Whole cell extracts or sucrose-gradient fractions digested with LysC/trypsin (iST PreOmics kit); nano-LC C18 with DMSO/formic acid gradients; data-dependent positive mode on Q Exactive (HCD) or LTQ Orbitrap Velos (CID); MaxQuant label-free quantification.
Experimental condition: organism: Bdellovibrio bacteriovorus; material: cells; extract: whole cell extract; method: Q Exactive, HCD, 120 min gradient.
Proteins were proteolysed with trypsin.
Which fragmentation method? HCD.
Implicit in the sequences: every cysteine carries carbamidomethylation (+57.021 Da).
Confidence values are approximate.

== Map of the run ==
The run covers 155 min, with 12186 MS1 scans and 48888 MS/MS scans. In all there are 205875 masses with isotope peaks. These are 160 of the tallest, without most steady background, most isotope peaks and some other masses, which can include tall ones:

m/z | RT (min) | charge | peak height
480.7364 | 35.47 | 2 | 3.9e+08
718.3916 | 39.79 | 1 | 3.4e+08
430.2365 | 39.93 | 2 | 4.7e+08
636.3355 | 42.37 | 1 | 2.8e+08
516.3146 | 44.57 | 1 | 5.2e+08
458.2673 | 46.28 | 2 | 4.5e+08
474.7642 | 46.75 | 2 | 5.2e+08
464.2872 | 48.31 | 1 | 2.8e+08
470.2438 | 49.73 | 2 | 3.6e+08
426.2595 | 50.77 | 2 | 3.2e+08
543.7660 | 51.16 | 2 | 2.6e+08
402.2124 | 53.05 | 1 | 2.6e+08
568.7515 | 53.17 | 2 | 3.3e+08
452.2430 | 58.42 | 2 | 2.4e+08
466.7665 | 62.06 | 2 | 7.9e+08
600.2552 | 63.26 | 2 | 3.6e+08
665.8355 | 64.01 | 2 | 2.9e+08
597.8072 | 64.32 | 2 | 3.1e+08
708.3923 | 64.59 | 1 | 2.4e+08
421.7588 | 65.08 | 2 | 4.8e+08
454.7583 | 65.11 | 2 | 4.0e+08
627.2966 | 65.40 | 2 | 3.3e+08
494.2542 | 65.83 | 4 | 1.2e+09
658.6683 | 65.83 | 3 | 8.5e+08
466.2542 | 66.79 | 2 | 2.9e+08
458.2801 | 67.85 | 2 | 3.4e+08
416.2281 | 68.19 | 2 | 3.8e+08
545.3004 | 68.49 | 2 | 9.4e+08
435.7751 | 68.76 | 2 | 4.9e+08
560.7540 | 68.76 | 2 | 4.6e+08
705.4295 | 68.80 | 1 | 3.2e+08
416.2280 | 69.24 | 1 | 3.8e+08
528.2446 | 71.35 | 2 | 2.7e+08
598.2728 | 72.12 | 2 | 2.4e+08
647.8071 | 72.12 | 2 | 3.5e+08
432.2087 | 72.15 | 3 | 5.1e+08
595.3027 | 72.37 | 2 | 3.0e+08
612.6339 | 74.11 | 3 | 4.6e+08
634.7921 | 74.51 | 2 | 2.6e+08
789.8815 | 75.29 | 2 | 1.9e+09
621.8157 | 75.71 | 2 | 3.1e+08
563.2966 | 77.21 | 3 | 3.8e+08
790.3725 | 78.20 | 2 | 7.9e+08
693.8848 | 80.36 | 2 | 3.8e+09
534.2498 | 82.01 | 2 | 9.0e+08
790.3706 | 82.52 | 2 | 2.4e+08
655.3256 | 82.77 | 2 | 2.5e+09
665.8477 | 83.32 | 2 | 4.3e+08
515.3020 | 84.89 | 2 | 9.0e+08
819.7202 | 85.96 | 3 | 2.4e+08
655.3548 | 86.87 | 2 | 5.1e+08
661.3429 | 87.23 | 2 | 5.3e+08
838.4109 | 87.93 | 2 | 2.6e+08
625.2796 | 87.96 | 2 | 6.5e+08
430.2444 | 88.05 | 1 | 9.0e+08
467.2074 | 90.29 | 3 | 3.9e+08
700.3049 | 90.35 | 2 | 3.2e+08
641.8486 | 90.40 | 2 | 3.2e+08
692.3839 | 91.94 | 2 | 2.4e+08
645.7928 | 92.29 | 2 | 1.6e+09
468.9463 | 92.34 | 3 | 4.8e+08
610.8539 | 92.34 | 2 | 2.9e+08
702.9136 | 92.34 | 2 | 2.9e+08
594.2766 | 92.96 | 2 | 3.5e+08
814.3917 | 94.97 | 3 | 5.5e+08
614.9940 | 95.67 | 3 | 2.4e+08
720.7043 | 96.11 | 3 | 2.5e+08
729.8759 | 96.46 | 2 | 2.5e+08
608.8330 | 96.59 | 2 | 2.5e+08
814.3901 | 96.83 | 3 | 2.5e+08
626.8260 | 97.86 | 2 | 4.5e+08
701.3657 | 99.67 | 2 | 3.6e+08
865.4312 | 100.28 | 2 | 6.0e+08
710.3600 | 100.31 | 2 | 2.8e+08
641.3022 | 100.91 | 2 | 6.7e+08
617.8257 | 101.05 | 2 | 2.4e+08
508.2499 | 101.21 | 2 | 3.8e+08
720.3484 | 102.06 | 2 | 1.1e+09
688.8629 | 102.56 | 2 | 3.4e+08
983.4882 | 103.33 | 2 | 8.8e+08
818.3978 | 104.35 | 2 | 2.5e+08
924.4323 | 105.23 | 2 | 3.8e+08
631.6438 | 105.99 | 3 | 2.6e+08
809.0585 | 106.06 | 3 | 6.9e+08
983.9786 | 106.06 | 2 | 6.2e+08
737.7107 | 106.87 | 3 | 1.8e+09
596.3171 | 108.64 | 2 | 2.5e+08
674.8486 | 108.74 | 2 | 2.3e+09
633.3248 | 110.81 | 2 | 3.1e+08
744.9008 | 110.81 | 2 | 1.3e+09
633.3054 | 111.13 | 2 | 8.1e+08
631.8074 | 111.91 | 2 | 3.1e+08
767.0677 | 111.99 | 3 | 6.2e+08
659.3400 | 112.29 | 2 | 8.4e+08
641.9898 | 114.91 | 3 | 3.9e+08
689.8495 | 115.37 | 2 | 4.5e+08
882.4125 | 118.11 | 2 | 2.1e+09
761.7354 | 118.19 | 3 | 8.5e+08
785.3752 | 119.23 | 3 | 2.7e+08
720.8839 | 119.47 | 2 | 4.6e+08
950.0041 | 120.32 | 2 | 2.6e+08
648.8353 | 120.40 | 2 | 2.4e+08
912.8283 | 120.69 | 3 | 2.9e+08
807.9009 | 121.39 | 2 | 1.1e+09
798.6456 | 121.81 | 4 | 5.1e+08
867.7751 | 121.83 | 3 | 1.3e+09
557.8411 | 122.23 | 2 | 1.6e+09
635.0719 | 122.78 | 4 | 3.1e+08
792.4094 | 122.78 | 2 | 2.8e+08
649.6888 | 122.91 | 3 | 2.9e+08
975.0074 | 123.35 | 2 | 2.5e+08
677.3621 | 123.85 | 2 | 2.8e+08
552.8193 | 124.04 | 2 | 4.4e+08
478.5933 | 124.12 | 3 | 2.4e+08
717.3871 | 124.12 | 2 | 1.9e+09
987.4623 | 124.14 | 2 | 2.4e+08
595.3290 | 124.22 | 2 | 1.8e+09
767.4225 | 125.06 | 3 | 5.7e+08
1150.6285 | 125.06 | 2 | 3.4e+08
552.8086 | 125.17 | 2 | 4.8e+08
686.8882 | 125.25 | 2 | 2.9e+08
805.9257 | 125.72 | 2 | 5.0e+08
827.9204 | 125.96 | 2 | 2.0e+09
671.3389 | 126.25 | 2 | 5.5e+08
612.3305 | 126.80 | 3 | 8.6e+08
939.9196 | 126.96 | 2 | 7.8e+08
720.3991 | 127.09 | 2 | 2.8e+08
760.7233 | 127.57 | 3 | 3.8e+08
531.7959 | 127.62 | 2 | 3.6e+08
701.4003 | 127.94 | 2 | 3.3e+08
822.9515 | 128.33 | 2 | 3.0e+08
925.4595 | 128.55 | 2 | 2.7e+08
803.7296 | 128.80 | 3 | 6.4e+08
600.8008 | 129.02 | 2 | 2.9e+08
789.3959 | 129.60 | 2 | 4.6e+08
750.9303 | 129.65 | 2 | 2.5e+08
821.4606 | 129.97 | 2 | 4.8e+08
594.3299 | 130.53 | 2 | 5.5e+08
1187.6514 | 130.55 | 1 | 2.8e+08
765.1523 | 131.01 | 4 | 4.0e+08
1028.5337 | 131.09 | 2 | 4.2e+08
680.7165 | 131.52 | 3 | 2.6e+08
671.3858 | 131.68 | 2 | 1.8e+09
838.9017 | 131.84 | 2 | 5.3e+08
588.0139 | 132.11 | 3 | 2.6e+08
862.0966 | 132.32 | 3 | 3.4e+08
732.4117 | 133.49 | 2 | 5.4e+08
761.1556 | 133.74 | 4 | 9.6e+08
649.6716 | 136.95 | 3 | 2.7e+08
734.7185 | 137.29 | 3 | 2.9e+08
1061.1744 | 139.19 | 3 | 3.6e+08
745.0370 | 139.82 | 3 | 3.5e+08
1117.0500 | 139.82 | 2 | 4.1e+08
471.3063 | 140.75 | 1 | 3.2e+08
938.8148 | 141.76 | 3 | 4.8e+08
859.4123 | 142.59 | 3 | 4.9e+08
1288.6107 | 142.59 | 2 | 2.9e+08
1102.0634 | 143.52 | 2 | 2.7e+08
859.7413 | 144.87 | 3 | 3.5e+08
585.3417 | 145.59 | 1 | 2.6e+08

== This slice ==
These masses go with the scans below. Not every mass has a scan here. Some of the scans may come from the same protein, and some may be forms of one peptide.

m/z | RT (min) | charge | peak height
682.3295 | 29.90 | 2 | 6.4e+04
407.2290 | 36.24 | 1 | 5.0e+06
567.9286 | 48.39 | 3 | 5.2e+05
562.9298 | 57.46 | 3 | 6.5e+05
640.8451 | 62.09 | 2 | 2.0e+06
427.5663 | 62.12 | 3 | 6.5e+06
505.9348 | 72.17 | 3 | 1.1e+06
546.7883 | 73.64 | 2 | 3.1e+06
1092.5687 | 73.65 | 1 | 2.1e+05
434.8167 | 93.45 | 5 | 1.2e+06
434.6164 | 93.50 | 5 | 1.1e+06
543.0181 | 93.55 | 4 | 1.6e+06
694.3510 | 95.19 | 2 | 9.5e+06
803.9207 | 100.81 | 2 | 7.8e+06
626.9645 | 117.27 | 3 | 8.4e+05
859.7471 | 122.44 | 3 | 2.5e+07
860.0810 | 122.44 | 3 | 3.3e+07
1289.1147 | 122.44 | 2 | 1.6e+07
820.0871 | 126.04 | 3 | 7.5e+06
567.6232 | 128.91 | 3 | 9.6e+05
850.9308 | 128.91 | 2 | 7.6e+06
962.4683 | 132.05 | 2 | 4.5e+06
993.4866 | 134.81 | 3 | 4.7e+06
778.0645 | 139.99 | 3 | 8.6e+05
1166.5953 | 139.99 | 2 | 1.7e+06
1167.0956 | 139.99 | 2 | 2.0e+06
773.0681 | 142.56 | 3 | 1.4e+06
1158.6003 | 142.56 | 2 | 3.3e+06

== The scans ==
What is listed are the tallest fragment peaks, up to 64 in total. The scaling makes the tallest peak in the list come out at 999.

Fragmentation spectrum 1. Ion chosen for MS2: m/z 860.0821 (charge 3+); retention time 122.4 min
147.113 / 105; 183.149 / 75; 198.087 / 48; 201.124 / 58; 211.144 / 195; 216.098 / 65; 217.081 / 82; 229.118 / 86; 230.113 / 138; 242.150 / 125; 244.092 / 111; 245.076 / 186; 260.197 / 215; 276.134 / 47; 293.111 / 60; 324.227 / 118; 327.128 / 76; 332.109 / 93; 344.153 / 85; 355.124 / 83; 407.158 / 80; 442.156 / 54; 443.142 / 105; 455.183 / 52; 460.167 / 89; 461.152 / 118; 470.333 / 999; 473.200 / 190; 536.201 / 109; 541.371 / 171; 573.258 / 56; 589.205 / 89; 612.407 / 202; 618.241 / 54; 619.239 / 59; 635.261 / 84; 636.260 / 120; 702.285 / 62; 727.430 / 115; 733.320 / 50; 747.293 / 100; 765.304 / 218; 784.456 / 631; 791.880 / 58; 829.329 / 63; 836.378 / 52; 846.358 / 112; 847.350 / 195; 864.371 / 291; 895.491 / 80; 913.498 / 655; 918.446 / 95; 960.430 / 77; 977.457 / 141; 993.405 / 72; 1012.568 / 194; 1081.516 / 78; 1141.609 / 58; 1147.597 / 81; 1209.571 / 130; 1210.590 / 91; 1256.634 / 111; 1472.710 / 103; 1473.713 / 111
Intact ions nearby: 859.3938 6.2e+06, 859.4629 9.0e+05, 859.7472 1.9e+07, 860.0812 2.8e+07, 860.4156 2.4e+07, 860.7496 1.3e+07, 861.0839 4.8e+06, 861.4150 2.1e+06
Ions assigned: 147.11 = y1 +K, 260.20 = y2 +L, 470.33 = y4 +PL, 541.37 = y5 +A, 612.41 = y6 +A, 727.43 = y7 +D, 784.46 = y8 +G, 913.50 = y9 +E, 1012.57 = y10 +V, 1141.61 = y11 +E, 1256.63 = y12 +D, 1472.71 = y14 +SE, 230.11 = b2 +TQ, 344.15 = b3 +N, 473.20 = b4 +E, 636.26 = b5 +Y, 765.30 = b6 +E, 864.37 = b7 +V, 977.46 = b8 +I, 895.49 = y9-H2O, 791.88 = y15-H2O++, 327.13 = b3-NH3, 455.18 = b4-H2O, 619.24 = b5-NH3, 747.29 = b6-H2O, 846.36 = b7-H2O, 847.35 = b7-NH3, 960.43 = b8-NH3, 836.38 = a7, 183.15 = internal-PL-CO, 198.09 = internal-QS-H2O, 201.12 = internal-EV-CO, 211.14 = internal-PL, 216.10 = internal-QS, 217.08 = internal-SE, 229.12 = internal-EV, 242.15 = internal-IQ, 244.09 = internal-NE, 245.08 = internal-ED, 293.11 = internal-EY, 324.23 = internal-PLL, 332.11 = internal-SED, 407.16 = internal-NEY, 460.17 = internal-QSED, 461.15 = internal-SEDE, 536.20 = internal-NEYE, 1473.71 = y14 iso1
Candidate sequences:
1. TQNEYEVIQSEDEVEGDAAPLLK selected as M+1, probability 0.99
From: Uncharacterized protein (Bd3730, Q6MH33)

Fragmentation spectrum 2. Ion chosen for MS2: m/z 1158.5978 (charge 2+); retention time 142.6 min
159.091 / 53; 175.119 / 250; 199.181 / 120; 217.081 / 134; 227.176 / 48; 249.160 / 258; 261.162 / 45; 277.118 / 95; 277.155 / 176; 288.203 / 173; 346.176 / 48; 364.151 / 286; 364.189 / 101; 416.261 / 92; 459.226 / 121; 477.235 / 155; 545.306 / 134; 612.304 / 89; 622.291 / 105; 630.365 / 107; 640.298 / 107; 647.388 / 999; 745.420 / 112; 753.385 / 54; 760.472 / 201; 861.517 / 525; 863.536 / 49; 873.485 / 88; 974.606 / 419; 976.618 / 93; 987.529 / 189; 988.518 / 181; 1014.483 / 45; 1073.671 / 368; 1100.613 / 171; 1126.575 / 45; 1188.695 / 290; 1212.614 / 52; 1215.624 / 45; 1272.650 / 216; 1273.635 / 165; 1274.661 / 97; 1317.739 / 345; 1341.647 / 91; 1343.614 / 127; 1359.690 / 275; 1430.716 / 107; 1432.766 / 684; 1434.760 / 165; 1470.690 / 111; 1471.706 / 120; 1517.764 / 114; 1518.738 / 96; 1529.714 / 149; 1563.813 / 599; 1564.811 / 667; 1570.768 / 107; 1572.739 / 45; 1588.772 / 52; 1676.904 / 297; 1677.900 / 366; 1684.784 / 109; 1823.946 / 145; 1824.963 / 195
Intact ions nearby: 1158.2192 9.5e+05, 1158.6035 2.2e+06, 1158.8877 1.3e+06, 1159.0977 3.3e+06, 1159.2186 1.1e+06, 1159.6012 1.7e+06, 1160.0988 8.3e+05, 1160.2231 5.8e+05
Ions assigned: 175.12 = y1 +R, 288.20 = y2 +L, 647.39 = y5 +PYV, 760.47 = y6 +L, 861.52 = y7 +T, 974.61 = y8 +I, 1073.67 = y9 +V, 1188.70 = y10 +D, 1317.74 = y11 +E, 1432.77 = y12 +D, 1563.81 = y13 +M, 1676.90 = y14 +L, 1823.95 = y15 +F, 277.16 = b2 +YL, 364.19 = b3 +S, 640.30 = b5 +EF, 753.39 = b6 +L, 630.37 = y5-NH3, 346.18 = b3-H2O, 622.29 = b5-H2O, 249.16 = a2, 612.30 = a5, 217.08 = internal-SE, 261.16 = internal-FL, 277.12 = internal-EF, 364.15 = internal-SEF, 477.24 = internal-LSEF, 1564.81 = y13 iso1, 1677.90 = y14 iso1, 1824.96 = y15 iso1
Candidate sequences:
1. YLSEFLMDEDVITLPYVLR, probability 0.99
From: Ferrochelatase (hemH, Q6MHT3)
Probable co-eluting peptide: IIWEFADHLSEEVDAEASASGDINQSLEQLR, 3+, precursor 1158.22. Ions: 227.18 = b2, 416.26 = y3, 545.31 = y4, 745.42 = y6, 873.49 = y7, 987.53 = y8, 1100.61 = y9, 1212.61 = b10, 1272.65 = y11, 1341.65 = b11, 1359.69 = y12, 1430.72 = y13, 1470.69 = b12, 1517.76 = y14, 1684.78 = b14

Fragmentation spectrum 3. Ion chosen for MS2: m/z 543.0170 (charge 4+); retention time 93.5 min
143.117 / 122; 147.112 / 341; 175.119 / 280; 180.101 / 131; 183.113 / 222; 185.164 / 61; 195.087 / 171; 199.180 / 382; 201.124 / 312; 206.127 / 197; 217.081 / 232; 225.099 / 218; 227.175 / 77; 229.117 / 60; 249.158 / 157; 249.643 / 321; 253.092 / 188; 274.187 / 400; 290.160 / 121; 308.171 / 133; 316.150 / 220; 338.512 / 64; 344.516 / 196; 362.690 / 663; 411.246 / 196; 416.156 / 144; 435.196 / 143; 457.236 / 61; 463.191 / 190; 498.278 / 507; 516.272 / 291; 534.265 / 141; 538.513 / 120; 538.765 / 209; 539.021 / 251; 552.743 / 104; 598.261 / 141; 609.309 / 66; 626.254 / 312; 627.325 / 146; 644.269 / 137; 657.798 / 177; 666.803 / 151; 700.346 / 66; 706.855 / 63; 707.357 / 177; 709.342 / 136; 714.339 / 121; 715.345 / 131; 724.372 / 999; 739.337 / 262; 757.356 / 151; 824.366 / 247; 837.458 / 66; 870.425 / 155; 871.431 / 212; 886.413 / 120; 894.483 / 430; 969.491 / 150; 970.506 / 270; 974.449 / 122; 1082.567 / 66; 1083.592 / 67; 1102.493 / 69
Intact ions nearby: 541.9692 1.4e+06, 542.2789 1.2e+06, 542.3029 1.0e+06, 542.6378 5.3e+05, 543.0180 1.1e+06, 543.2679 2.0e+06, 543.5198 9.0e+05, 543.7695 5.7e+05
Ions assigned: 175.12 = y1 +R, 274.19 = y2 +V, 411.25 = y3 +H, 206.13 = y3++, 498.28 = y4 +S, 249.64 = y4++, 627.33 = y5 +E, 724.37 = y6 +P, 362.69 = y6++, 837.46 = y7 +L, 894.48 = y8 +G, 516.27 = y9++ +H, 344.52 = y9+++, 706.86 = y12++ +FSF, 609.31 = y15+++ +HYL, 457.24 = y15++++, 229.12 = b2 +EV, 644.27 = b5 +DHY, 757.36 = b6 +L, 666.80 = b11++, 463.19 = b4-H2O, 626.25 = b5-H2O, 739.34 = b6-H2O, 886.41 = b7-H2O, 657.80 = b11-H2O++, 714.34 = b12-H2O++, 201.12 = a2, 316.15 = a3, 538.51 = precursor-H2O++++, 538.77 = precursor-NH3++++, 195.09 = internal-HG, 217.08 = internal-ES, 225.10 = internal-SH, 253.09 = internal-DH, 308.17 = internal-HGL, 416.16 = internal-DHY, 539.02 = precursor-NH3++++ iso1
Candidate sequences:
1. EVDHYLFSFHGLPESHVR, probability 0.99
From: Ferrochelatase (hemH, Q6MHT3)

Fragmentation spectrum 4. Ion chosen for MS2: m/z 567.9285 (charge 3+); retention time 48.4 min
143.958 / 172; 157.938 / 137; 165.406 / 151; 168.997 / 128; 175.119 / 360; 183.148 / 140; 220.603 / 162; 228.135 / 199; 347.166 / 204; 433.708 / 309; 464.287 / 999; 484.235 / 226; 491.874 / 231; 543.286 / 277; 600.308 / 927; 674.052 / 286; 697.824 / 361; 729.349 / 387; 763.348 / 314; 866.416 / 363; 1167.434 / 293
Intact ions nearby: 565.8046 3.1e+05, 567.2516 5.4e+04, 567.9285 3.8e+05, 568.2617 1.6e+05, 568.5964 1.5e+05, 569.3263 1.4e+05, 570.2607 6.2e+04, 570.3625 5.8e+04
Ions assigned: 175.12 = y1 +R, 347.17 = y3 +GD, 543.29 = y5 +PV, 600.31 = y6 +G, 729.35 = y7 +E, 866.42 = y8 +H, 433.71 = y8++, 484.24 = y9++ +T, 228.14 = b2 +IN, 697.82 = b13-H2O++
Candidate sequences:
1. INQM[Oxidation]TMTHEGPVGDR, probability 0.70
2. INQMTM[Oxidation]THEGPVGDR, probability 0.30
From: MOSC domain-containing protein (B9G79_07485, A0A1Z3N7J6)

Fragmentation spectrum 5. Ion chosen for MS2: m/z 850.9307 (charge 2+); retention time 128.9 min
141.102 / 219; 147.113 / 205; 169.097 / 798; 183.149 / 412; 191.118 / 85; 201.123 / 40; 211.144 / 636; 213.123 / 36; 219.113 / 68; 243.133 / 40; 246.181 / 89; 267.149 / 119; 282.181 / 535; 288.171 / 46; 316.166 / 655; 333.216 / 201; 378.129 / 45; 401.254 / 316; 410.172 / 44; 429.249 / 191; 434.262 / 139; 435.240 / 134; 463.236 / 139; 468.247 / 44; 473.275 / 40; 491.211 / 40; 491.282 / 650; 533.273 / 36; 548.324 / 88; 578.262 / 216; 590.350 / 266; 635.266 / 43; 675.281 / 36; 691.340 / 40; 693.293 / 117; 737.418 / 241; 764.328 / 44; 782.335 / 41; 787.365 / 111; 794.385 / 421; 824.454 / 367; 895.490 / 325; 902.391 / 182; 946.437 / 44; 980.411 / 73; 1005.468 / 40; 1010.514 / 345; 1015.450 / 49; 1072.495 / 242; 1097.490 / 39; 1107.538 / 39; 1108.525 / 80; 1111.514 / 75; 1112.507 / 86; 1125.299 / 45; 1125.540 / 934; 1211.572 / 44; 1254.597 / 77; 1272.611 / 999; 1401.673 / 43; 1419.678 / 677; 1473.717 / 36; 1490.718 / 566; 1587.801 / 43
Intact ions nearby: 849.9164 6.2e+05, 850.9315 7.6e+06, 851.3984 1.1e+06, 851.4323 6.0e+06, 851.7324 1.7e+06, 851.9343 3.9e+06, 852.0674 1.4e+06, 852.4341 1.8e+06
Ions assigned: 147.11 = y1 +K, 246.18 = y2 +V, 333.22 = y3 +S, 434.26 = y4 +T, 491.28 = y5 +G, 590.35 = y6 +V, 737.42 = y7 +F, 824.45 = y8 +S, 895.49 = y9 +A, 1010.51 = y10 +D, 1125.54 = y11 +D, 1272.61 = y12 +F, 1419.68 = y13 +F, 1490.72 = y14 +A, 794.39 = y15++ +P, 211.14 = b2 +LP, 282.18 = b3 +A, 429.25 = b4 +F, 691.34 = b6 +FD, 1111.51 = b10, 473.28 = y5-H2O, 1107.54 = y11-H2O, 1108.53 = y11-NH3, 1254.60 = y12-H2O, 1401.67 = y13-H2O, 946.44 = b9-H2O, 183.15 = a2, 401.25 = a4, 141.10 = internal-PA-CO, 169.10 = internal-PA, 191.12 = internal-AF-CO, 219.11 = internal-AF, 316.17 = internal-PAF, 378.13 = internal-FDD, 410.17 = internal-FFD, 463.24 = internal-PAFF, 578.26 = internal-PAFFD, 1112.51 = b10 iso1
Candidate sequences:
1. LPAFFDDASFVGTSVK, probability 0.99
From: Ferrochelatase (hemH, Q6MHT3)
Probable co-eluting peptide: ISFNAGETNASTSSLGIDGFDFSSK, 3+, precursor 851.40. Ions: 201.12 = b2, 468.25 = y4, 533.27 = b5, 787.37 = y7, 902.39 = y8, 1005.47 = b10, 1072.50 = y10

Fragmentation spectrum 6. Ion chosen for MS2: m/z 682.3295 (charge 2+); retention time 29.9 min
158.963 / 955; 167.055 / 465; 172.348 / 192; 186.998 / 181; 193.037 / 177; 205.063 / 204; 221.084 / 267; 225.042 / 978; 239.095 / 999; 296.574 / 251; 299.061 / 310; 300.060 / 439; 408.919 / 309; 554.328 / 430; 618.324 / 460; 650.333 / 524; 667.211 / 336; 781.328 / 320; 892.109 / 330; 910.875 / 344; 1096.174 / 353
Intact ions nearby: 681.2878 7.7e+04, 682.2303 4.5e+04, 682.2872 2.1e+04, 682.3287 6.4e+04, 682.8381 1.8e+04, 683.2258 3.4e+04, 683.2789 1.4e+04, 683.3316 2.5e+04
Ions assigned: none made
Candidate sequences: unassigned

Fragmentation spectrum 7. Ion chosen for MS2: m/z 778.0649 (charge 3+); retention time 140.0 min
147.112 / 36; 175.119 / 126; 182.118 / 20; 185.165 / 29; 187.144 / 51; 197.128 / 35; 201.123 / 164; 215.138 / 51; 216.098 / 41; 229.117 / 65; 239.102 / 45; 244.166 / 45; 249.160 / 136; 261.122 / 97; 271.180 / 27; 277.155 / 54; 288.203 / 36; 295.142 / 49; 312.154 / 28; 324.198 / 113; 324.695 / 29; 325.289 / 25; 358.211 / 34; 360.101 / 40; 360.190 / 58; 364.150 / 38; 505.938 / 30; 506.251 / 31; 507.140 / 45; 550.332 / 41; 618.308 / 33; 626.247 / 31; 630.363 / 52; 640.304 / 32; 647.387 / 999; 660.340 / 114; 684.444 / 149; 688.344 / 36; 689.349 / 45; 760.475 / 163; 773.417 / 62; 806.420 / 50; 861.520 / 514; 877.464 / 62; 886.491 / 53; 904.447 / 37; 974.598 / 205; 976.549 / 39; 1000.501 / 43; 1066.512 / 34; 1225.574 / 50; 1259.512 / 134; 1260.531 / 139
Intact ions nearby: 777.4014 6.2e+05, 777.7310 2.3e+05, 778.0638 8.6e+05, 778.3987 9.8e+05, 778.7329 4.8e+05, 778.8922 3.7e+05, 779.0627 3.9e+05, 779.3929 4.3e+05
Relative to scan 2, this peptide measures about 15.99 Da heavier. Recurring here: scan 2's b2, y1, y2, y5, y6, y7 and y8.
Ions assigned: 175.12 = y1 +R, 288.20 = y2 +L, 550.33 = y4 +YV, 647.39 = y5 +P, 324.20 = y5++, 760.48 = y6 +L, 861.52 = y7 +T, 974.60 = y8 +I, 277.16 = b2 +YL, 1259.51 = b10, 271.18 = y2-NH3, 630.36 = y5-NH3, 249.16 = a2, 187.14 = internal-IT-CO, 197.13 = internal-IT-H2O, 201.12 = internal-LS, 215.14 = internal-IT, 261.12 = internal-PY, 360.10 = internal-DED, 360.19 = internal-PYV, 364.15 = internal-SEF, 507.14 = internal-M[Oxidation]DED
Candidate sequences:
1. YLSEFLM[Oxidation]DEDVITLPYVLR, probability 0.99
From: Ferrochelatase (hemH, Q6MHT3)

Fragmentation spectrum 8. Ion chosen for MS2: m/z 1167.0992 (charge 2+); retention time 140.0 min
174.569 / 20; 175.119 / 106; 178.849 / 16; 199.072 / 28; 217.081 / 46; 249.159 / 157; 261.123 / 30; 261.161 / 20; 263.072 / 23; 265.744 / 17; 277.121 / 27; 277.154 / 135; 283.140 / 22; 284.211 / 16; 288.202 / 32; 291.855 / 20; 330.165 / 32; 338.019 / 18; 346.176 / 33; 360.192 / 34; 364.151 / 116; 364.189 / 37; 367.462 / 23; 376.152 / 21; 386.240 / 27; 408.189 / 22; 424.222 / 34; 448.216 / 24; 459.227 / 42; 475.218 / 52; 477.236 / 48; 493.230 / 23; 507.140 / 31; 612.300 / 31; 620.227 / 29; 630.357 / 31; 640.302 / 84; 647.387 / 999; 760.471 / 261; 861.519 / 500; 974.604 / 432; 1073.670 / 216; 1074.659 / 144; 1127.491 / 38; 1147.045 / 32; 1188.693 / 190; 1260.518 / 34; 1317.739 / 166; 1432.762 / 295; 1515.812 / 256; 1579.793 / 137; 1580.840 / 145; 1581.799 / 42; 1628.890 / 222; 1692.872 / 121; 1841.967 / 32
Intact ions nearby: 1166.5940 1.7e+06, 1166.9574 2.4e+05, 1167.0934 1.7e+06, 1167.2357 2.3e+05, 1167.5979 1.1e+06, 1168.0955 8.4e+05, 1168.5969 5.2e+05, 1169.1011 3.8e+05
Ions assigned: 175.12 = y1 +R, 288.20 = y2 +L, 647.39 = y5 +PYV, 760.47 = y6 +L, 861.52 = y7 +T, 974.60 = y8 +I, 1073.67 = y9 +V, 1188.69 = y10 +D, 1317.74 = y11 +E, 1432.76 = y12 +D, 1579.79 = y13 +M[Oxidation], 1692.87 = y14 +L, 277.15 = b2 +YL, 364.19 = b3 +S, 493.23 = b4 +E, 640.30 = b5 +F, 630.36 = y5-NH3, 1515.81 = y13-CH4SO, 1628.89 = y14-CH4SO, 346.18 = b3-H2O, 475.22 = b4-H2O, 249.16 = a2, 612.30 = a5, 199.07 = internal-SE-H2O, 217.08 = internal-SE, 261.12 = internal-PY, 261.16 = internal-FL, 263.07 = internal-M[Oxidation]D, 330.17 = internal-LSE, 360.19 = internal-PYV, 364.15 = internal-SEF, 376.15 = internal-LM[Oxidation]D, 477.24 = internal-LSEF, 507.14 = internal-M[Oxidation]DED
Candidate sequences:
1. YLSEFLM[Oxidation]DEDVITLPYVLR selected as M+1, probability 0.99
From: Ferrochelatase (hemH, Q6MHT3)

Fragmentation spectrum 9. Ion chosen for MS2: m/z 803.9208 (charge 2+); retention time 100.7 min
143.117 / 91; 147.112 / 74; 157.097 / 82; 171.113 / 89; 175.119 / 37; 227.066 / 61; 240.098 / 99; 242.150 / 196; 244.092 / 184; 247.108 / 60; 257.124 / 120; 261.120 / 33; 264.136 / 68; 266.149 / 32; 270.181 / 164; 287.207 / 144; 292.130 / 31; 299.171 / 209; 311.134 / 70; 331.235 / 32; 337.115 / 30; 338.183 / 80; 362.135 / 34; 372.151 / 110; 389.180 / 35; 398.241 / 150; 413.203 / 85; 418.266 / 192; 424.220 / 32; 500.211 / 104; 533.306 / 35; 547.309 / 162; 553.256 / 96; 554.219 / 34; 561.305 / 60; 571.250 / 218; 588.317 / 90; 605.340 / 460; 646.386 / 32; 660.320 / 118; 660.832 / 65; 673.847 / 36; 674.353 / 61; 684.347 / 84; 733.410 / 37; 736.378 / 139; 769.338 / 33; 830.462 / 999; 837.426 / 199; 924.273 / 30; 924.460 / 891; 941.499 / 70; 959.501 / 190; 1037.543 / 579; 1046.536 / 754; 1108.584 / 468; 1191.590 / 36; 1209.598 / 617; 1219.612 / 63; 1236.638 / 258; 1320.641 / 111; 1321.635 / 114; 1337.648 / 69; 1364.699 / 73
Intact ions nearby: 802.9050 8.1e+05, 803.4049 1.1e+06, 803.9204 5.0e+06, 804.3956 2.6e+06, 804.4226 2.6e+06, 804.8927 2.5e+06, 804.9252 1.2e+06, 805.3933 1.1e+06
Ions assigned: 147.11 = y1 +K, 331.24 = y3 +AL, 418.27 = y4 +S, 547.31 = y5 +E, 646.39 = y6 +V, 733.41 = y7 +S, 830.46 = y8 +P, 959.50 = y9 +E, 1046.54 = y10 +S, 1209.60 = y11 +Y, 1337.65 = y12 +Q, 157.10 = b2 +VG, 270.18 = b3 +L, 398.24 = b4 +Q, 561.31 = b5 +Y, 941.50 = y9-H2O, 1191.59 = y11-H2O, 1320.64 = y12-NH3, 660.32 = y12-H2O++, 533.31 = a5, 143.12 = internal-GL-CO, 171.11 = internal-GL, 242.15 = internal-LQ, 264.14 = internal-QY-CO, 292.13 = internal-QY, 299.17 = internal-GLQ, 413.20 = internal-EPSV, 1321.64 = y12-NH3 iso1
Candidate sequences:
1. VGLQYSEPSVESALK, probability 0.99
From: Ferrochelatase (hemH, Q6MHT3)
Probable co-eluting peptide: DQQQAISTMPGIYR, 2+, precursor 804.40. Ions: 175.12 = y1, 244.09 = b2, 338.18 = y2, 372.15 = b3, 500.21 = b4, 571.25 = b5, 605.34 = y5, 736.38 = y6, 837.43 = y7, 924.46 = y8, 1037.54 = y9, 1108.58 = y10, 1236.64 = y11, 1364.70 = y12

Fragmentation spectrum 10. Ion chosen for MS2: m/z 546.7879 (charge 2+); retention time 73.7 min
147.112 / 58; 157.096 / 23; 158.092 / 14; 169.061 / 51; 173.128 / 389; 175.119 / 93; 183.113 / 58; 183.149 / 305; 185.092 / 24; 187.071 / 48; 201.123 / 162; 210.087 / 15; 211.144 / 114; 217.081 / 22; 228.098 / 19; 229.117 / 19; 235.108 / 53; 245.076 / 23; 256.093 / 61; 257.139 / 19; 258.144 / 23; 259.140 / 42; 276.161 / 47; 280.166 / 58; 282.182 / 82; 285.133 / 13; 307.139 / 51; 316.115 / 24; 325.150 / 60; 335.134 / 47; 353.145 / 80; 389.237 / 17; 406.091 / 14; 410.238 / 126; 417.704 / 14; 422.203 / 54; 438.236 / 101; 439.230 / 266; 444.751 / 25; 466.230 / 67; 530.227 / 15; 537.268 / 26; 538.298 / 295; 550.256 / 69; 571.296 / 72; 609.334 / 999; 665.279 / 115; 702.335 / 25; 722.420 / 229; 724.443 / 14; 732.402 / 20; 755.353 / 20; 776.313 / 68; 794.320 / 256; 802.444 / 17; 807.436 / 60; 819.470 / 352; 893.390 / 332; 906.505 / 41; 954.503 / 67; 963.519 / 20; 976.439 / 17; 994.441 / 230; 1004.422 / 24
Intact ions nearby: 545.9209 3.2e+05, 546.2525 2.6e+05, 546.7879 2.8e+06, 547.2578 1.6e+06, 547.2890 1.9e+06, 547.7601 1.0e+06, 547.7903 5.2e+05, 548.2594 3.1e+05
Ions assigned: 175.12 = y1 +R, 439.23 = y3 +YT, 538.30 = y4 +V, 609.33 = y5 +A, 722.42 = y6 +I, 819.47 = y7 +P, 410.24 = y7++, 906.51 = y8 +S, 963.52 = y9 +G, 187.07 = b2 +EG, 158.09 = y1-NH3, 259.14 = y2-NH3, 422.20 = y3-NH3, 802.44 = y7-NH3, 444.75 = y8-H2O++, 169.06 = b2-H2O, 256.09 = b3-H2O, 353.15 = b4-H2O, 466.23 = b5-H2O, 537.27 = b6-H2O, 157.10 = internal-SP-CO, 183.15 = internal-PI-CO, 185.09 = internal-SP, 211.14 = internal-PI, 282.18 = internal-PIA
Candidate sequences:
1. EGSPIAVYTR, probability 0.99
From: Ferrochelatase (hemH, Q6MHT3)

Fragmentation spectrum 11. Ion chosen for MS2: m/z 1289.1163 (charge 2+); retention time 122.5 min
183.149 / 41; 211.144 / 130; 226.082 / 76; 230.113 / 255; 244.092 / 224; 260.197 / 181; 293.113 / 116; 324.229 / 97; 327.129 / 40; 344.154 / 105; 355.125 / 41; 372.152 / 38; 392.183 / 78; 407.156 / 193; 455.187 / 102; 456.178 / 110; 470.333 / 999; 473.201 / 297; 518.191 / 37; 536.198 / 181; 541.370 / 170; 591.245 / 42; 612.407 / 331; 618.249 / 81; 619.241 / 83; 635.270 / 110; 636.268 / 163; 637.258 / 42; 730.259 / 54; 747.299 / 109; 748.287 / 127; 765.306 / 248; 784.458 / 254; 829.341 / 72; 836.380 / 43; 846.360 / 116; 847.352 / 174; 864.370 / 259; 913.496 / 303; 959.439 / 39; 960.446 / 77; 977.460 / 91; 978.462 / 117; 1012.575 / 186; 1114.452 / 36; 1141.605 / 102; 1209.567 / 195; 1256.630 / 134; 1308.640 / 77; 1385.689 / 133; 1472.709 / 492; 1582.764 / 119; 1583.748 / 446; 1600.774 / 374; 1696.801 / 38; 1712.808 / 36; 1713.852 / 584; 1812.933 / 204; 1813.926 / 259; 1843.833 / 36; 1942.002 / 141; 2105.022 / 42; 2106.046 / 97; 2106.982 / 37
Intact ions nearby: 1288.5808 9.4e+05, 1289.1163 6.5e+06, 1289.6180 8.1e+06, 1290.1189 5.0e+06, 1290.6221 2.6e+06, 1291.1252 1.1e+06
Ions assigned: 260.20 = y2 +LK, 470.33 = y4 +PL, 541.37 = y5 +A, 612.41 = y6 +A, 784.46 = y8 +GD, 913.50 = y9 +E, 1012.58 = y10 +V, 1141.61 = y11 +E, 1256.63 = y12 +D, 1385.69 = y13 +E, 1472.71 = y14 +S, 1600.77 = y15 +Q, 1713.85 = y16 +I, 1812.93 = y17 +V, 2105.02 = y19 +YE, 230.11 = b2 +TQ, 344.15 = b3 +N, 473.20 = b4 +E, 636.27 = b5 +Y, 765.31 = b6 +E, 864.37 = b7 +V, 977.46 = b8 +I, 1582.76 = y15-H2O, 1583.75 = y15-NH3, 1696.80 = y16-NH3, 327.13 = b3-NH3, 455.19 = b4-H2O, 456.18 = b4-NH3, 618.25 = b5-H2O, 619.24 = b5-NH3, 747.30 = b6-H2O, 748.29 = b6-NH3, 846.36 = b7-H2O, 847.35 = b7-NH3, 959.44 = b8-H2O, 960.45 = b8-NH3, 836.38 = a7, 183.15 = internal-PL-CO, 211.14 = internal-PL, 226.08 = internal-NE-H2O, 244.09 = internal-NE, 293.11 = internal-EY, 324.23 = internal-PLL, 372.15 = internal-QNE, 392.18 = internal-YEV, 407.16 = internal-NEY, 536.20 = internal-NEYE, 1813.93 = y17 iso1
Candidate sequences:
1. TQNEYEVIQSEDEVEGDAAPLLK, probability 0.99
From: Uncharacterized protein (Bd3730, Q6MH33)

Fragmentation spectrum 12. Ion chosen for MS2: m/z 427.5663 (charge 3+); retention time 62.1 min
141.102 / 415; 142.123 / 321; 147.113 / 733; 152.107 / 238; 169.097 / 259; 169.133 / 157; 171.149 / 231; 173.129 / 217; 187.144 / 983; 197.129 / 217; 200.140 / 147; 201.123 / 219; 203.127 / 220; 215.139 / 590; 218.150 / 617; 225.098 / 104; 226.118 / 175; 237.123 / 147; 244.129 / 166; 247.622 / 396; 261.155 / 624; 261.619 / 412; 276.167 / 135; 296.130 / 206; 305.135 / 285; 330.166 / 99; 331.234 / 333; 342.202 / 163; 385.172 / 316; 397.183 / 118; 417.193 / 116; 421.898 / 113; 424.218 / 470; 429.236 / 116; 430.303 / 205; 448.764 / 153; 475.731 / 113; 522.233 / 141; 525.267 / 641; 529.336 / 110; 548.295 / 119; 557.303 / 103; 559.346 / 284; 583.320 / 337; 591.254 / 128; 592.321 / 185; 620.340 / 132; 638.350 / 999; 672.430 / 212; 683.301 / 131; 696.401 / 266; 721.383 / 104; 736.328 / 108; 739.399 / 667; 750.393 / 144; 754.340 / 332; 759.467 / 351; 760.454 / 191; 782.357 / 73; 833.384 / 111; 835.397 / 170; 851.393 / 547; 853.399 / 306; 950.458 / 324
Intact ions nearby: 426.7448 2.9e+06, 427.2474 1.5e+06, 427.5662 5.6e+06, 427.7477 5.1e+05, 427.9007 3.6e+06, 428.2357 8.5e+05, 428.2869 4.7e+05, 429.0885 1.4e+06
Ions assigned: 147.11 = y1 +K, 218.15 = y2 +A, 331.23 = y3 +L, 430.30 = y4 +V, 559.35 = y5 +E, 672.43 = y6 +L, 759.47 = y7 +S, 448.76 = y8++ +H, 592.32 = y11++ +ATD, 169.10 = b2 +PA, 385.17 = b4 +TD, 522.23 = b5 +H, 261.62 = b5++, 305.14 = b6++ +S, 851.39 = b8 +LE, 950.46 = b9 +V, 475.73 = b9++, 200.14 = y2-H2O, 201.12 = y2-NH3, 583.32 = y11-H2O++, 591.25 = b6-H2O, 296.13 = b6-H2O++, 833.38 = b8-H2O, 417.19 = b8-H2O++, 141.10 = a2, 225.10 = internal-HS, 330.17 = internal-SLE, 342.20 = internal-LEV, 429.24 = internal-SLEV
Candidate sequences:
1. PATDHSLEVLAK, probability 0.99
From: Ferrochelatase (hemH, Q6MHT3)

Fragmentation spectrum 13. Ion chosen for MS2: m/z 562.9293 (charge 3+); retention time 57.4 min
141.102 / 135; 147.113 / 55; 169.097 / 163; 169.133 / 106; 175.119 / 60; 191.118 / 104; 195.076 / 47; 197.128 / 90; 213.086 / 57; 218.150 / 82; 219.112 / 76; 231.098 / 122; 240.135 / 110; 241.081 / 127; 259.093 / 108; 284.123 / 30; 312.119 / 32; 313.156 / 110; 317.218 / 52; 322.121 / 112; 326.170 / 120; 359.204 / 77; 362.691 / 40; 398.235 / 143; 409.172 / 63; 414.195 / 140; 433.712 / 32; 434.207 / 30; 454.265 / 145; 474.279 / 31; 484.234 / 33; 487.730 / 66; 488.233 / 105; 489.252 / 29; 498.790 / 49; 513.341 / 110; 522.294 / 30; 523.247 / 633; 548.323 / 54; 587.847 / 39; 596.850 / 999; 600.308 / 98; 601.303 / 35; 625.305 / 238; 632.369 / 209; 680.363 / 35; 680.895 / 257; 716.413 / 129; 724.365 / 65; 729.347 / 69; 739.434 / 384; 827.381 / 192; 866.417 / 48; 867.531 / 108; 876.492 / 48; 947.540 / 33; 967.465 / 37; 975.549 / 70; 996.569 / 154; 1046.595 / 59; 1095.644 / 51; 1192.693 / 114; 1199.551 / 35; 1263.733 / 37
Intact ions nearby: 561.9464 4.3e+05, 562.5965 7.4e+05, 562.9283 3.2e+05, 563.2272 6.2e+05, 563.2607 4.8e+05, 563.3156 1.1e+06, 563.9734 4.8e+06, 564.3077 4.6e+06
Ions assigned: 175.12 = y1 +R, 600.31 = y6, 729.35 = y7 +E, 866.42 = y8 +H, 433.71 = y8++, 967.47 = y9 +T, 484.23 = y9++, 1199.55 = y11 +TM
Candidate sequences:
1. INQMTMTHEGPVGDR selected as M+1, probability 0.75
2. other, probability 0.25
From: MOSC domain-containing protein (B9G79_07485, A0A1Z3N7J6), if the peptide is right

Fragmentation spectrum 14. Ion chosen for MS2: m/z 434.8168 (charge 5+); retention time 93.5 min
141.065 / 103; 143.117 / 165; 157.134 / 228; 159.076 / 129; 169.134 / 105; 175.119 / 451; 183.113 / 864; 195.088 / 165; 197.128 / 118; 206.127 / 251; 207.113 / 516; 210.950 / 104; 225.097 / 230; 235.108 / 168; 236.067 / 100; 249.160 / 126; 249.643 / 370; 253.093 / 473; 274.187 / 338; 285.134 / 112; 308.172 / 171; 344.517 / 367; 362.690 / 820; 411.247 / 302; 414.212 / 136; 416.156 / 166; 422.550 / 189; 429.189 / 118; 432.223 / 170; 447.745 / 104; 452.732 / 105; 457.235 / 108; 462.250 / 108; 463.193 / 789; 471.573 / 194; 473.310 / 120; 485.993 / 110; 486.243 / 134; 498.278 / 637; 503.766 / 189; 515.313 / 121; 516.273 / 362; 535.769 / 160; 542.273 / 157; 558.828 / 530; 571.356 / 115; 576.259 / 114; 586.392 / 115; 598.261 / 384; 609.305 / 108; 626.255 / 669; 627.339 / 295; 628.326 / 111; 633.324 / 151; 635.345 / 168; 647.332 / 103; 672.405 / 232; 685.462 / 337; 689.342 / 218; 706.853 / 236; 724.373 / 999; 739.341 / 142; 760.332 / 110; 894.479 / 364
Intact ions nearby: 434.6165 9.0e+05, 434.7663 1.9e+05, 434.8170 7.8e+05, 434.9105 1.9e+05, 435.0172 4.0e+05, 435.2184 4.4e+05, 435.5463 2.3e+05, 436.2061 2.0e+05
Ions assigned: 175.12 = y1 +R, 274.19 = y2 +V, 411.25 = y3 +H, 206.13 = y3++, 498.28 = y4 +S, 249.64 = y4++, 724.37 = y6 +PE, 362.69 = y6++, 894.48 = y8 +GL, 447.75 = y8++, 516.27 = y9++ +H, 344.52 = y9+++, 633.32 = y11++ +SF, 422.55 = y11+++, 706.85 = y12++ +F, 471.57 = y12+++, 609.31 = y15+++ +HYL, 463.19 = b4-H2O, 626.26 = b5-H2O, 739.34 = b6-H2O, 195.09 = internal-HG, 207.11 = internal-FS-CO, 225.10 = internal-SH, 235.11 = internal-FS, 253.09 = internal-DH, 285.13 = internal-FH, 308.17 = internal-HGL, 414.21 = internal-HYL, 416.16 = internal-DHY, 429.19 = internal-SFHG
Candidate sequences:
1. EVDHYLFSFHGLPESHVR selected as M+1, probability 0.99
From: Ferrochelatase (hemH, Q6MHT3)

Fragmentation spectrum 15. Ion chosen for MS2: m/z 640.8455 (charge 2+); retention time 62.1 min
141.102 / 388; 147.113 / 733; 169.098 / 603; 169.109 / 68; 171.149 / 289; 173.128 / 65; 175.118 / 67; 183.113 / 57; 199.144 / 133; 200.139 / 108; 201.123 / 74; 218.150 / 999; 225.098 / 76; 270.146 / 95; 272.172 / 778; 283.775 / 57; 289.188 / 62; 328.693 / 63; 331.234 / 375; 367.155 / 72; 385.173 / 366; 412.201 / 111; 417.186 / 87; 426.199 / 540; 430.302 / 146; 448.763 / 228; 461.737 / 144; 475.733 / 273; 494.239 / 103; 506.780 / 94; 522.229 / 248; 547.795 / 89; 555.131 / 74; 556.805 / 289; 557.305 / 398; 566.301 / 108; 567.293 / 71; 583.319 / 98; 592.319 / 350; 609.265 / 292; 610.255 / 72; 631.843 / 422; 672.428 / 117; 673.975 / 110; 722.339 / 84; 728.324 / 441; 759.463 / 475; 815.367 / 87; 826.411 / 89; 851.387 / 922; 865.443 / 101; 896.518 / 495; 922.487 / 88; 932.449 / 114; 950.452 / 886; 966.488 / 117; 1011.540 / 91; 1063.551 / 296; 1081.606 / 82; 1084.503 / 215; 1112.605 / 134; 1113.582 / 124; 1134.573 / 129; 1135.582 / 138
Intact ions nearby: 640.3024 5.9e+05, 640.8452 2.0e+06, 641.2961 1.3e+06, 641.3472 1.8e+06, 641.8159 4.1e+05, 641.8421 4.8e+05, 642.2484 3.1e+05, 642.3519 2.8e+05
The same neutral mass as scan 12, at another charge and at about the same time. The peaks in common include that scan's y1, y2, y3, y4, y6, y7, y8++ and y11++.
Ions assigned: 147.11 = y1 +K, 218.15 = y2 +A, 331.23 = y3 +L, 430.30 = y4 +V, 672.43 = y6 +LE, 759.46 = y7 +S, 896.52 = y8 +H, 448.76 = y8++, 1011.54 = y9 +D, 1112.61 = y10 +T, 556.81 = y10++, 592.32 = y11++ +A, 169.10 = b2 +PA, 270.15 = b3 +T, 385.17 = b4 +D, 522.23 = b5 +H, 609.27 = b6 +S, 722.34 = b7 +L, 851.39 = b8 +E, 426.20 = b8++, 950.45 = b9 +V, 475.73 = b9++, 1063.55 = b10 +L, 1134.57 = b11 +A, 200.14 = y2-H2O, 201.12 = y2-NH3, 547.80 = y10-H2O++, 583.32 = y11-H2O++, 367.16 = b4-H2O, 417.19 = b8-H2O++, 932.45 = b9-H2O, 141.10 = a2, 494.24 = a5, 631.84 = precursor-H2O++, 225.10 = internal-HS, 557.31 = y10++ iso1, 1135.58 = b11 iso1
Candidate sequences:
1. PATDHSLEVLAK, probability 0.99
From: Ferrochelatase (hemH, Q6MHT3)

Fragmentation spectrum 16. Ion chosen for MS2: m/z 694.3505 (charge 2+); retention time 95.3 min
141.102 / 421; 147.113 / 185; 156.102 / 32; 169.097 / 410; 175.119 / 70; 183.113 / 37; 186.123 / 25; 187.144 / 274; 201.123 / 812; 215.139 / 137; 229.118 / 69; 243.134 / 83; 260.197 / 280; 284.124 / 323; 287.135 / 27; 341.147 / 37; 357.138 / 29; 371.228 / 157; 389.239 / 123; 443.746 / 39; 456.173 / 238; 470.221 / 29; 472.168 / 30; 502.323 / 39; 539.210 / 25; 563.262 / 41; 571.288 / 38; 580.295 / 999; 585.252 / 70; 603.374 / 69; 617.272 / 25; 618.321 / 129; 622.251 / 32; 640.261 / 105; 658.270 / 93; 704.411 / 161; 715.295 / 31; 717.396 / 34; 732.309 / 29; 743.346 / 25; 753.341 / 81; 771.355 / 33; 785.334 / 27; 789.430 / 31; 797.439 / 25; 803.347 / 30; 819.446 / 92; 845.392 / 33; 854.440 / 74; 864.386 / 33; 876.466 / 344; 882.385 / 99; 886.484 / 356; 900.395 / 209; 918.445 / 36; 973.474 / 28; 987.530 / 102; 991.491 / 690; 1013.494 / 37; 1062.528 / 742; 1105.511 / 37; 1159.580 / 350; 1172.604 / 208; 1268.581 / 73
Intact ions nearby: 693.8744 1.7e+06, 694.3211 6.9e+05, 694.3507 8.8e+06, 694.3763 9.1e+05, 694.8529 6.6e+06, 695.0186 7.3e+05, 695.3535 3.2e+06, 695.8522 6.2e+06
Ions assigned: 147.11 = y1 +K, 260.20 = y2 +I, 389.24 = y3 +E, 502.32 = y4 +I, 603.37 = y5 +T, 704.41 = y6 +T, 819.45 = y7 +D, 876.47 = y8 +G, 991.49 = y9 +D, 1062.53 = y10 +A, 1159.58 = y11 +P, 580.30 = y11++, 229.12 = b2 +DI, 785.33 = b8, 371.23 = y3-H2O, 973.47 = y9-H2O, 571.29 = y11-H2O++, 201.12 = a2, 141.10 = internal-PA-CO, 169.10 = internal-PA, 187.14 = internal-TI-CO, 215.14 = internal-TI, 243.13 = internal-IE, 284.12 = internal-PAD, 341.15 = internal-PADG, 456.17 = internal-PADGD
Candidate sequences:
1. DIPADGDTTIEIK, probability 0.99
From: Uncharacterized protein (Bd3730, Q6MH33)

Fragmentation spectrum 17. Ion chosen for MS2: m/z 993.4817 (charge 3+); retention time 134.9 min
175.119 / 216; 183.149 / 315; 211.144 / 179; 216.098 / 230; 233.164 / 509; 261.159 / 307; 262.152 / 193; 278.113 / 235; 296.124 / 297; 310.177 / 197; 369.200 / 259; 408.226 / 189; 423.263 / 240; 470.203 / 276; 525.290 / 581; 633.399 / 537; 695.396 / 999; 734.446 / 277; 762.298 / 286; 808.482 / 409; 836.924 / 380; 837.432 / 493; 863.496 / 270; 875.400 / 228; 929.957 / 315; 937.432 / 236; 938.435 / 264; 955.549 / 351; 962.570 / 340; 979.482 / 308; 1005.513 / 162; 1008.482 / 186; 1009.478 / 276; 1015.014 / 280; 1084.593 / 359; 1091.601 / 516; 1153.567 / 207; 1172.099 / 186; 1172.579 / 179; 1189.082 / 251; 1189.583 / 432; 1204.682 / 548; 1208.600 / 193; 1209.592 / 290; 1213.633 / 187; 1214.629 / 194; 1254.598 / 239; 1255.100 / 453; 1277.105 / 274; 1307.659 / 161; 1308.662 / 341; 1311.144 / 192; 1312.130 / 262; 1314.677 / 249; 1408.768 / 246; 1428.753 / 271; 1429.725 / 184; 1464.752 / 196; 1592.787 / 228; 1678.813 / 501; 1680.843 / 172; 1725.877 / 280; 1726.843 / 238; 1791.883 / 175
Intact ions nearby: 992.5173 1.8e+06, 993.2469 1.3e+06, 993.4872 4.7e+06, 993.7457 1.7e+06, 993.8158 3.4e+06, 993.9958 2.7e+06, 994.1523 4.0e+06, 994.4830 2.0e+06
Ions assigned: 175.12 = y1 +R, 369.20 = y3 +GH, 525.29 = y5 +GV, 695.40 = y7 +GI, 808.48 = y8 +L, 955.55 = y9 +F, 1084.59 = y10 +E, 1213.63 = y11 +E, 1314.68 = y12 +T, 1678.81 = y15 +SYN, 1277.11 = y22++, 216.10 = b2 +QS, 296.12 = b3-NH3, 408.23 = b4-H2O, 470.20 = internal-PAWD, 1214.63 = y11 iso1
Candidate sequences:
1. QSPLPAWDYEISYNTEEFLGIGVGHR, probability 0.99
From: Outer membrane protein beta-barrel domain-containing protein (Bd3146, Q6MIK9)

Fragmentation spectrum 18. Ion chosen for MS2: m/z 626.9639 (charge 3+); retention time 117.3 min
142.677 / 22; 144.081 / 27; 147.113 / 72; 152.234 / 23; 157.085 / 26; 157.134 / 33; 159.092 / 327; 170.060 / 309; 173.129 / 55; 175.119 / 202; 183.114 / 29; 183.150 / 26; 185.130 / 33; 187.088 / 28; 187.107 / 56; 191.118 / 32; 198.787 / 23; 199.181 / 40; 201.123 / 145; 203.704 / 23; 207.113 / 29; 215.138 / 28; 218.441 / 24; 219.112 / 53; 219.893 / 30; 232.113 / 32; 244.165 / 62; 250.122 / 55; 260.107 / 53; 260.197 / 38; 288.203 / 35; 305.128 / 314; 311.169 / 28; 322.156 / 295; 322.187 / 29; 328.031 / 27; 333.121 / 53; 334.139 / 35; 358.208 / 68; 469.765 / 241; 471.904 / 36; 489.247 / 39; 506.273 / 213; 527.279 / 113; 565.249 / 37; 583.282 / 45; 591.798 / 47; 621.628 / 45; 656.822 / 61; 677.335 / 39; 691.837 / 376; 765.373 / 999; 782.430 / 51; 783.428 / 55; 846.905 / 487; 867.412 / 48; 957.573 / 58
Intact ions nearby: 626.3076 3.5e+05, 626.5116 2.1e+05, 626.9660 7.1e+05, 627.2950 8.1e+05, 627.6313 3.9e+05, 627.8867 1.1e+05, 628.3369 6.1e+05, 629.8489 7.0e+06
Ions assigned: 175.12 = y1 +R, 506.27 = y4 +PYA, 782.43 = y6 +YL, 469.77 = y7++ +R, 527.28 = y8++ +D, 591.80 = y9++ +E, 691.84 = y11++ +AE, 765.37 = y12++ +F, 846.91 = y13++ +Y, 489.25 = y4-NH3, 583.28 = y9-NH3++, 322.16 = a2, 191.12 = internal-FA-CO, 219.11 = internal-FA, 159.09 = immonium W
Candidate sequences:
1. WYFAEEDRYLPYAR, probability 0.99
From: Outer membrane protein beta-barrel domain-containing protein (Bd3146, Q6MIK9)

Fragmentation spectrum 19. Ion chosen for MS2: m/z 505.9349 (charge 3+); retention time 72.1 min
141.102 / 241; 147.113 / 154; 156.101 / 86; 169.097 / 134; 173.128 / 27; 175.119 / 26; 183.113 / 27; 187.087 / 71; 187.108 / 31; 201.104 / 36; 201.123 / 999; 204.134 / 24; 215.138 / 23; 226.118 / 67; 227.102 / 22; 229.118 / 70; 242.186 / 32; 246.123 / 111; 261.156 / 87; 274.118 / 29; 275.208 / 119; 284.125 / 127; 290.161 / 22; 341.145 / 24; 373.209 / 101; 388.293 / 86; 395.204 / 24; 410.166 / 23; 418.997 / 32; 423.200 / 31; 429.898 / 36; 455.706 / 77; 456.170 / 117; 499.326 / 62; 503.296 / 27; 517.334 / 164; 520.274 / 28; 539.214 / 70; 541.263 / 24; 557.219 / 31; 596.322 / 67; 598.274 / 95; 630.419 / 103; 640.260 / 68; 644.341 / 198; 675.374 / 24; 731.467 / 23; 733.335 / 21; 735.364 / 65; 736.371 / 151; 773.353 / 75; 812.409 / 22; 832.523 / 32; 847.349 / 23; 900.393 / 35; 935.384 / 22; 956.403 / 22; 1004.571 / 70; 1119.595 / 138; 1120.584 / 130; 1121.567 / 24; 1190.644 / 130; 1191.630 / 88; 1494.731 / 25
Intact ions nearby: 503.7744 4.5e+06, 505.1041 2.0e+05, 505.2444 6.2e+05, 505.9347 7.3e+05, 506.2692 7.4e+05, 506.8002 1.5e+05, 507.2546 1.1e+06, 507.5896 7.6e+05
Relative to scan 16, this peptide measures about 128.10 Da heavier. The peaks in common include scan 16's b2 and y1. Shifted by that mass: that scan's y2 to 388.29 (y3 here), y3 to 517.33 (y4 here), y4 to 630.42 (y5 here), y5 to 731.47 (y6 here), y6 to 832.52 (y7 here).
Ions assigned: 147.11 = y1 +K, 275.21 = y2 +K, 388.29 = y3 +I, 517.33 = y4 +E, 630.42 = y5 +I, 731.47 = y6 +T, 832.52 = y7 +T, 1004.57 = y9 +GD, 1119.60 = y10 +D, 1190.64 = y11 +A, 644.34 = y12++ +P, 429.90 = y12+++, 229.12 = b2 +DI, 499.33 = y4-H2O, 201.12 = a2, 141.10 = internal-PA-CO, 169.10 = internal-PA, 215.14 = internal-TI, 242.19 = internal-IK, 284.13 = internal-PAD, 341.15 = internal-PADG, 456.17 = internal-PADGD, 557.22 = internal-PADGDT
Candidate sequences:
1. DIPADGDTTIEIKK, probability 0.99
From: Uncharacterized protein (Bd3730, Q6MH33)

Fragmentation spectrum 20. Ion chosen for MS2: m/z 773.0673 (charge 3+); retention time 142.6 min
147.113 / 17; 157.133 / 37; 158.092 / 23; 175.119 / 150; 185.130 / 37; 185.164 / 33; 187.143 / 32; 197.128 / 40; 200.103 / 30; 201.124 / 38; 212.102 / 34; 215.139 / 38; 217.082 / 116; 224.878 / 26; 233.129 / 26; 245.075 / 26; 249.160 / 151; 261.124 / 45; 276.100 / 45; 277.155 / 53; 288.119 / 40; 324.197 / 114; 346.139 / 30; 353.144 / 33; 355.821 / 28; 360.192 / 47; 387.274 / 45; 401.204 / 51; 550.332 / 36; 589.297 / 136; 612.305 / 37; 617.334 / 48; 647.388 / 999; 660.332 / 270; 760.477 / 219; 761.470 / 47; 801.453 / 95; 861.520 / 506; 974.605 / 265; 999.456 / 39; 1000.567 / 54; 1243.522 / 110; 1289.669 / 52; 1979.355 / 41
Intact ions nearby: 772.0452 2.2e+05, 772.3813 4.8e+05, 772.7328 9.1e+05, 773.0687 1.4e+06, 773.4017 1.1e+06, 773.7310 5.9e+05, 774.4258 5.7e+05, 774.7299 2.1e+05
Ions assigned: 175.12 = y1 +R, 387.27 = y3 +VL, 550.33 = y4 +Y, 647.39 = y5 +P, 324.20 = y5++, 760.48 = y6 +L, 861.52 = y7 +T, 974.61 = y8 +I, 277.16 = b2 +YL, 999.46 = b8, 1243.52 = b10 +ED, 158.09 = y1-NH3, 249.16 = a2, 187.14 = internal-IT-CO, 197.13 = internal-IT-H2O, 201.12 = internal-LS, 215.14 = internal-IT, 217.08 = internal-SE, 233.13 = internal-PY-CO, 245.08 = internal-DE, 261.12 = internal-PY, 360.19 = internal-PYV
Candidate sequences:
1. YLSEFLMDEDVITLPYVLR selected as M+1, probability 0.99
From: Ferrochelatase (hemH, Q6MHT3)

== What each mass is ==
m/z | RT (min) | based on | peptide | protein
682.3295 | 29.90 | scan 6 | not assigned | -
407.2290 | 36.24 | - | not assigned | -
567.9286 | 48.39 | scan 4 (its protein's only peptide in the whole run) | INQM[Oxidation]TMTHEGPVGDR (site uncertain) | MOSC domain-containing protein (A0A1Z3N7J6) (rests on one peptide)
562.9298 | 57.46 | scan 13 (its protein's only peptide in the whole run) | INQMTMTHEGPVGDR selected as M+1 (uncertain) | MOSC domain-containing protein (A0A1Z3N7J6), if the peptide is right (rests on one peptide)
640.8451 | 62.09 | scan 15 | PATDHSLEVLAK | hemH
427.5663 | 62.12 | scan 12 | PATDHSLEVLAK | hemH
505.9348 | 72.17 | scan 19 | DIPADGDTTIEIKK | Uncharacterized protein (Q6MH33)
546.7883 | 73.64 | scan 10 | EGSPIAVYTR | hemH
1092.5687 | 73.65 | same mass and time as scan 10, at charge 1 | EGSPIAVYTR | hemH
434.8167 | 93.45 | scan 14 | EVDHYLFSFHGLPESHVR selected as M+1 | hemH
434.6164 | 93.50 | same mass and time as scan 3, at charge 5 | EVDHYLFSFHGLPESHVR | hemH
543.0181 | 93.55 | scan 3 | EVDHYLFSFHGLPESHVR | hemH
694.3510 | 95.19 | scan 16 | DIPADGDTTIEIK | Uncharacterized protein (Q6MH33)
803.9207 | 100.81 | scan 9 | VGLQYSEPSVESALK | hemH
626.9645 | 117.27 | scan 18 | WYFAEEDRYLPYAR | Outer membrane protein beta-barrel domain-containing protein (Q6MIK9)
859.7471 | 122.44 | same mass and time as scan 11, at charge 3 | TQNEYEVIQSEDEVEGDAAPLLK | Uncharacterized protein (Q6MH33)
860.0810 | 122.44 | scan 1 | TQNEYEVIQSEDEVEGDAAPLLK selected as M+1 | Uncharacterized protein (Q6MH33)
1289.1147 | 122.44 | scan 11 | TQNEYEVIQSEDEVEGDAAPLLK | Uncharacterized protein (Q6MH33)
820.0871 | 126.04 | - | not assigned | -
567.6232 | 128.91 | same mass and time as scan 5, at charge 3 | LPAFFDDASFVGTSVK | hemH
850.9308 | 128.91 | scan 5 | LPAFFDDASFVGTSVK | hemH
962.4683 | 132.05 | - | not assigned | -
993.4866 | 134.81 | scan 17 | QSPLPAWDYEISYNTEEFLGIGVGHR | Outer membrane protein beta-barrel domain-containing protein (Q6MIK9)
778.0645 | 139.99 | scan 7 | YLSEFLM[Oxidation]DEDVITLPYVLR | hemH
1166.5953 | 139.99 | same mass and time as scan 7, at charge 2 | YLSEFLM[Oxidation]DEDVITLPYVLR | hemH
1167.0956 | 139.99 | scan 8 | YLSEFLM[Oxidation]DEDVITLPYVLR selected as M+1 | hemH
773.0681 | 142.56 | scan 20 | YLSEFLMDEDVITLPYVLR selected as M+1 | hemH
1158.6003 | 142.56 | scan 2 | YLSEFLMDEDVITLPYVLR | hemH

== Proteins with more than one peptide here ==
- Scans 1, 11, 16 and 19: 3 peptides of Uncharacterized protein (Bd3730, Q6MH33). These scans cover residues 46-59 and 63-85 of its 143 residues.
- Scans 2, 3, 5, 7, 8, 9, 10, 12, 14, 15 and 20: 6 peptides of Ferrochelatase (hemH, Q6MHT3). These scans cover residues 25-43, 70-79, 97-111, 158-173, 183-200 and 261-272 of its 335 residues.
- Scans 17 and 18: 2 peptides of Outer membrane protein beta-barrel domain-containing protein (Bd3146, Q6MIK9). These scans cover residues 90-129 of its 188 residues.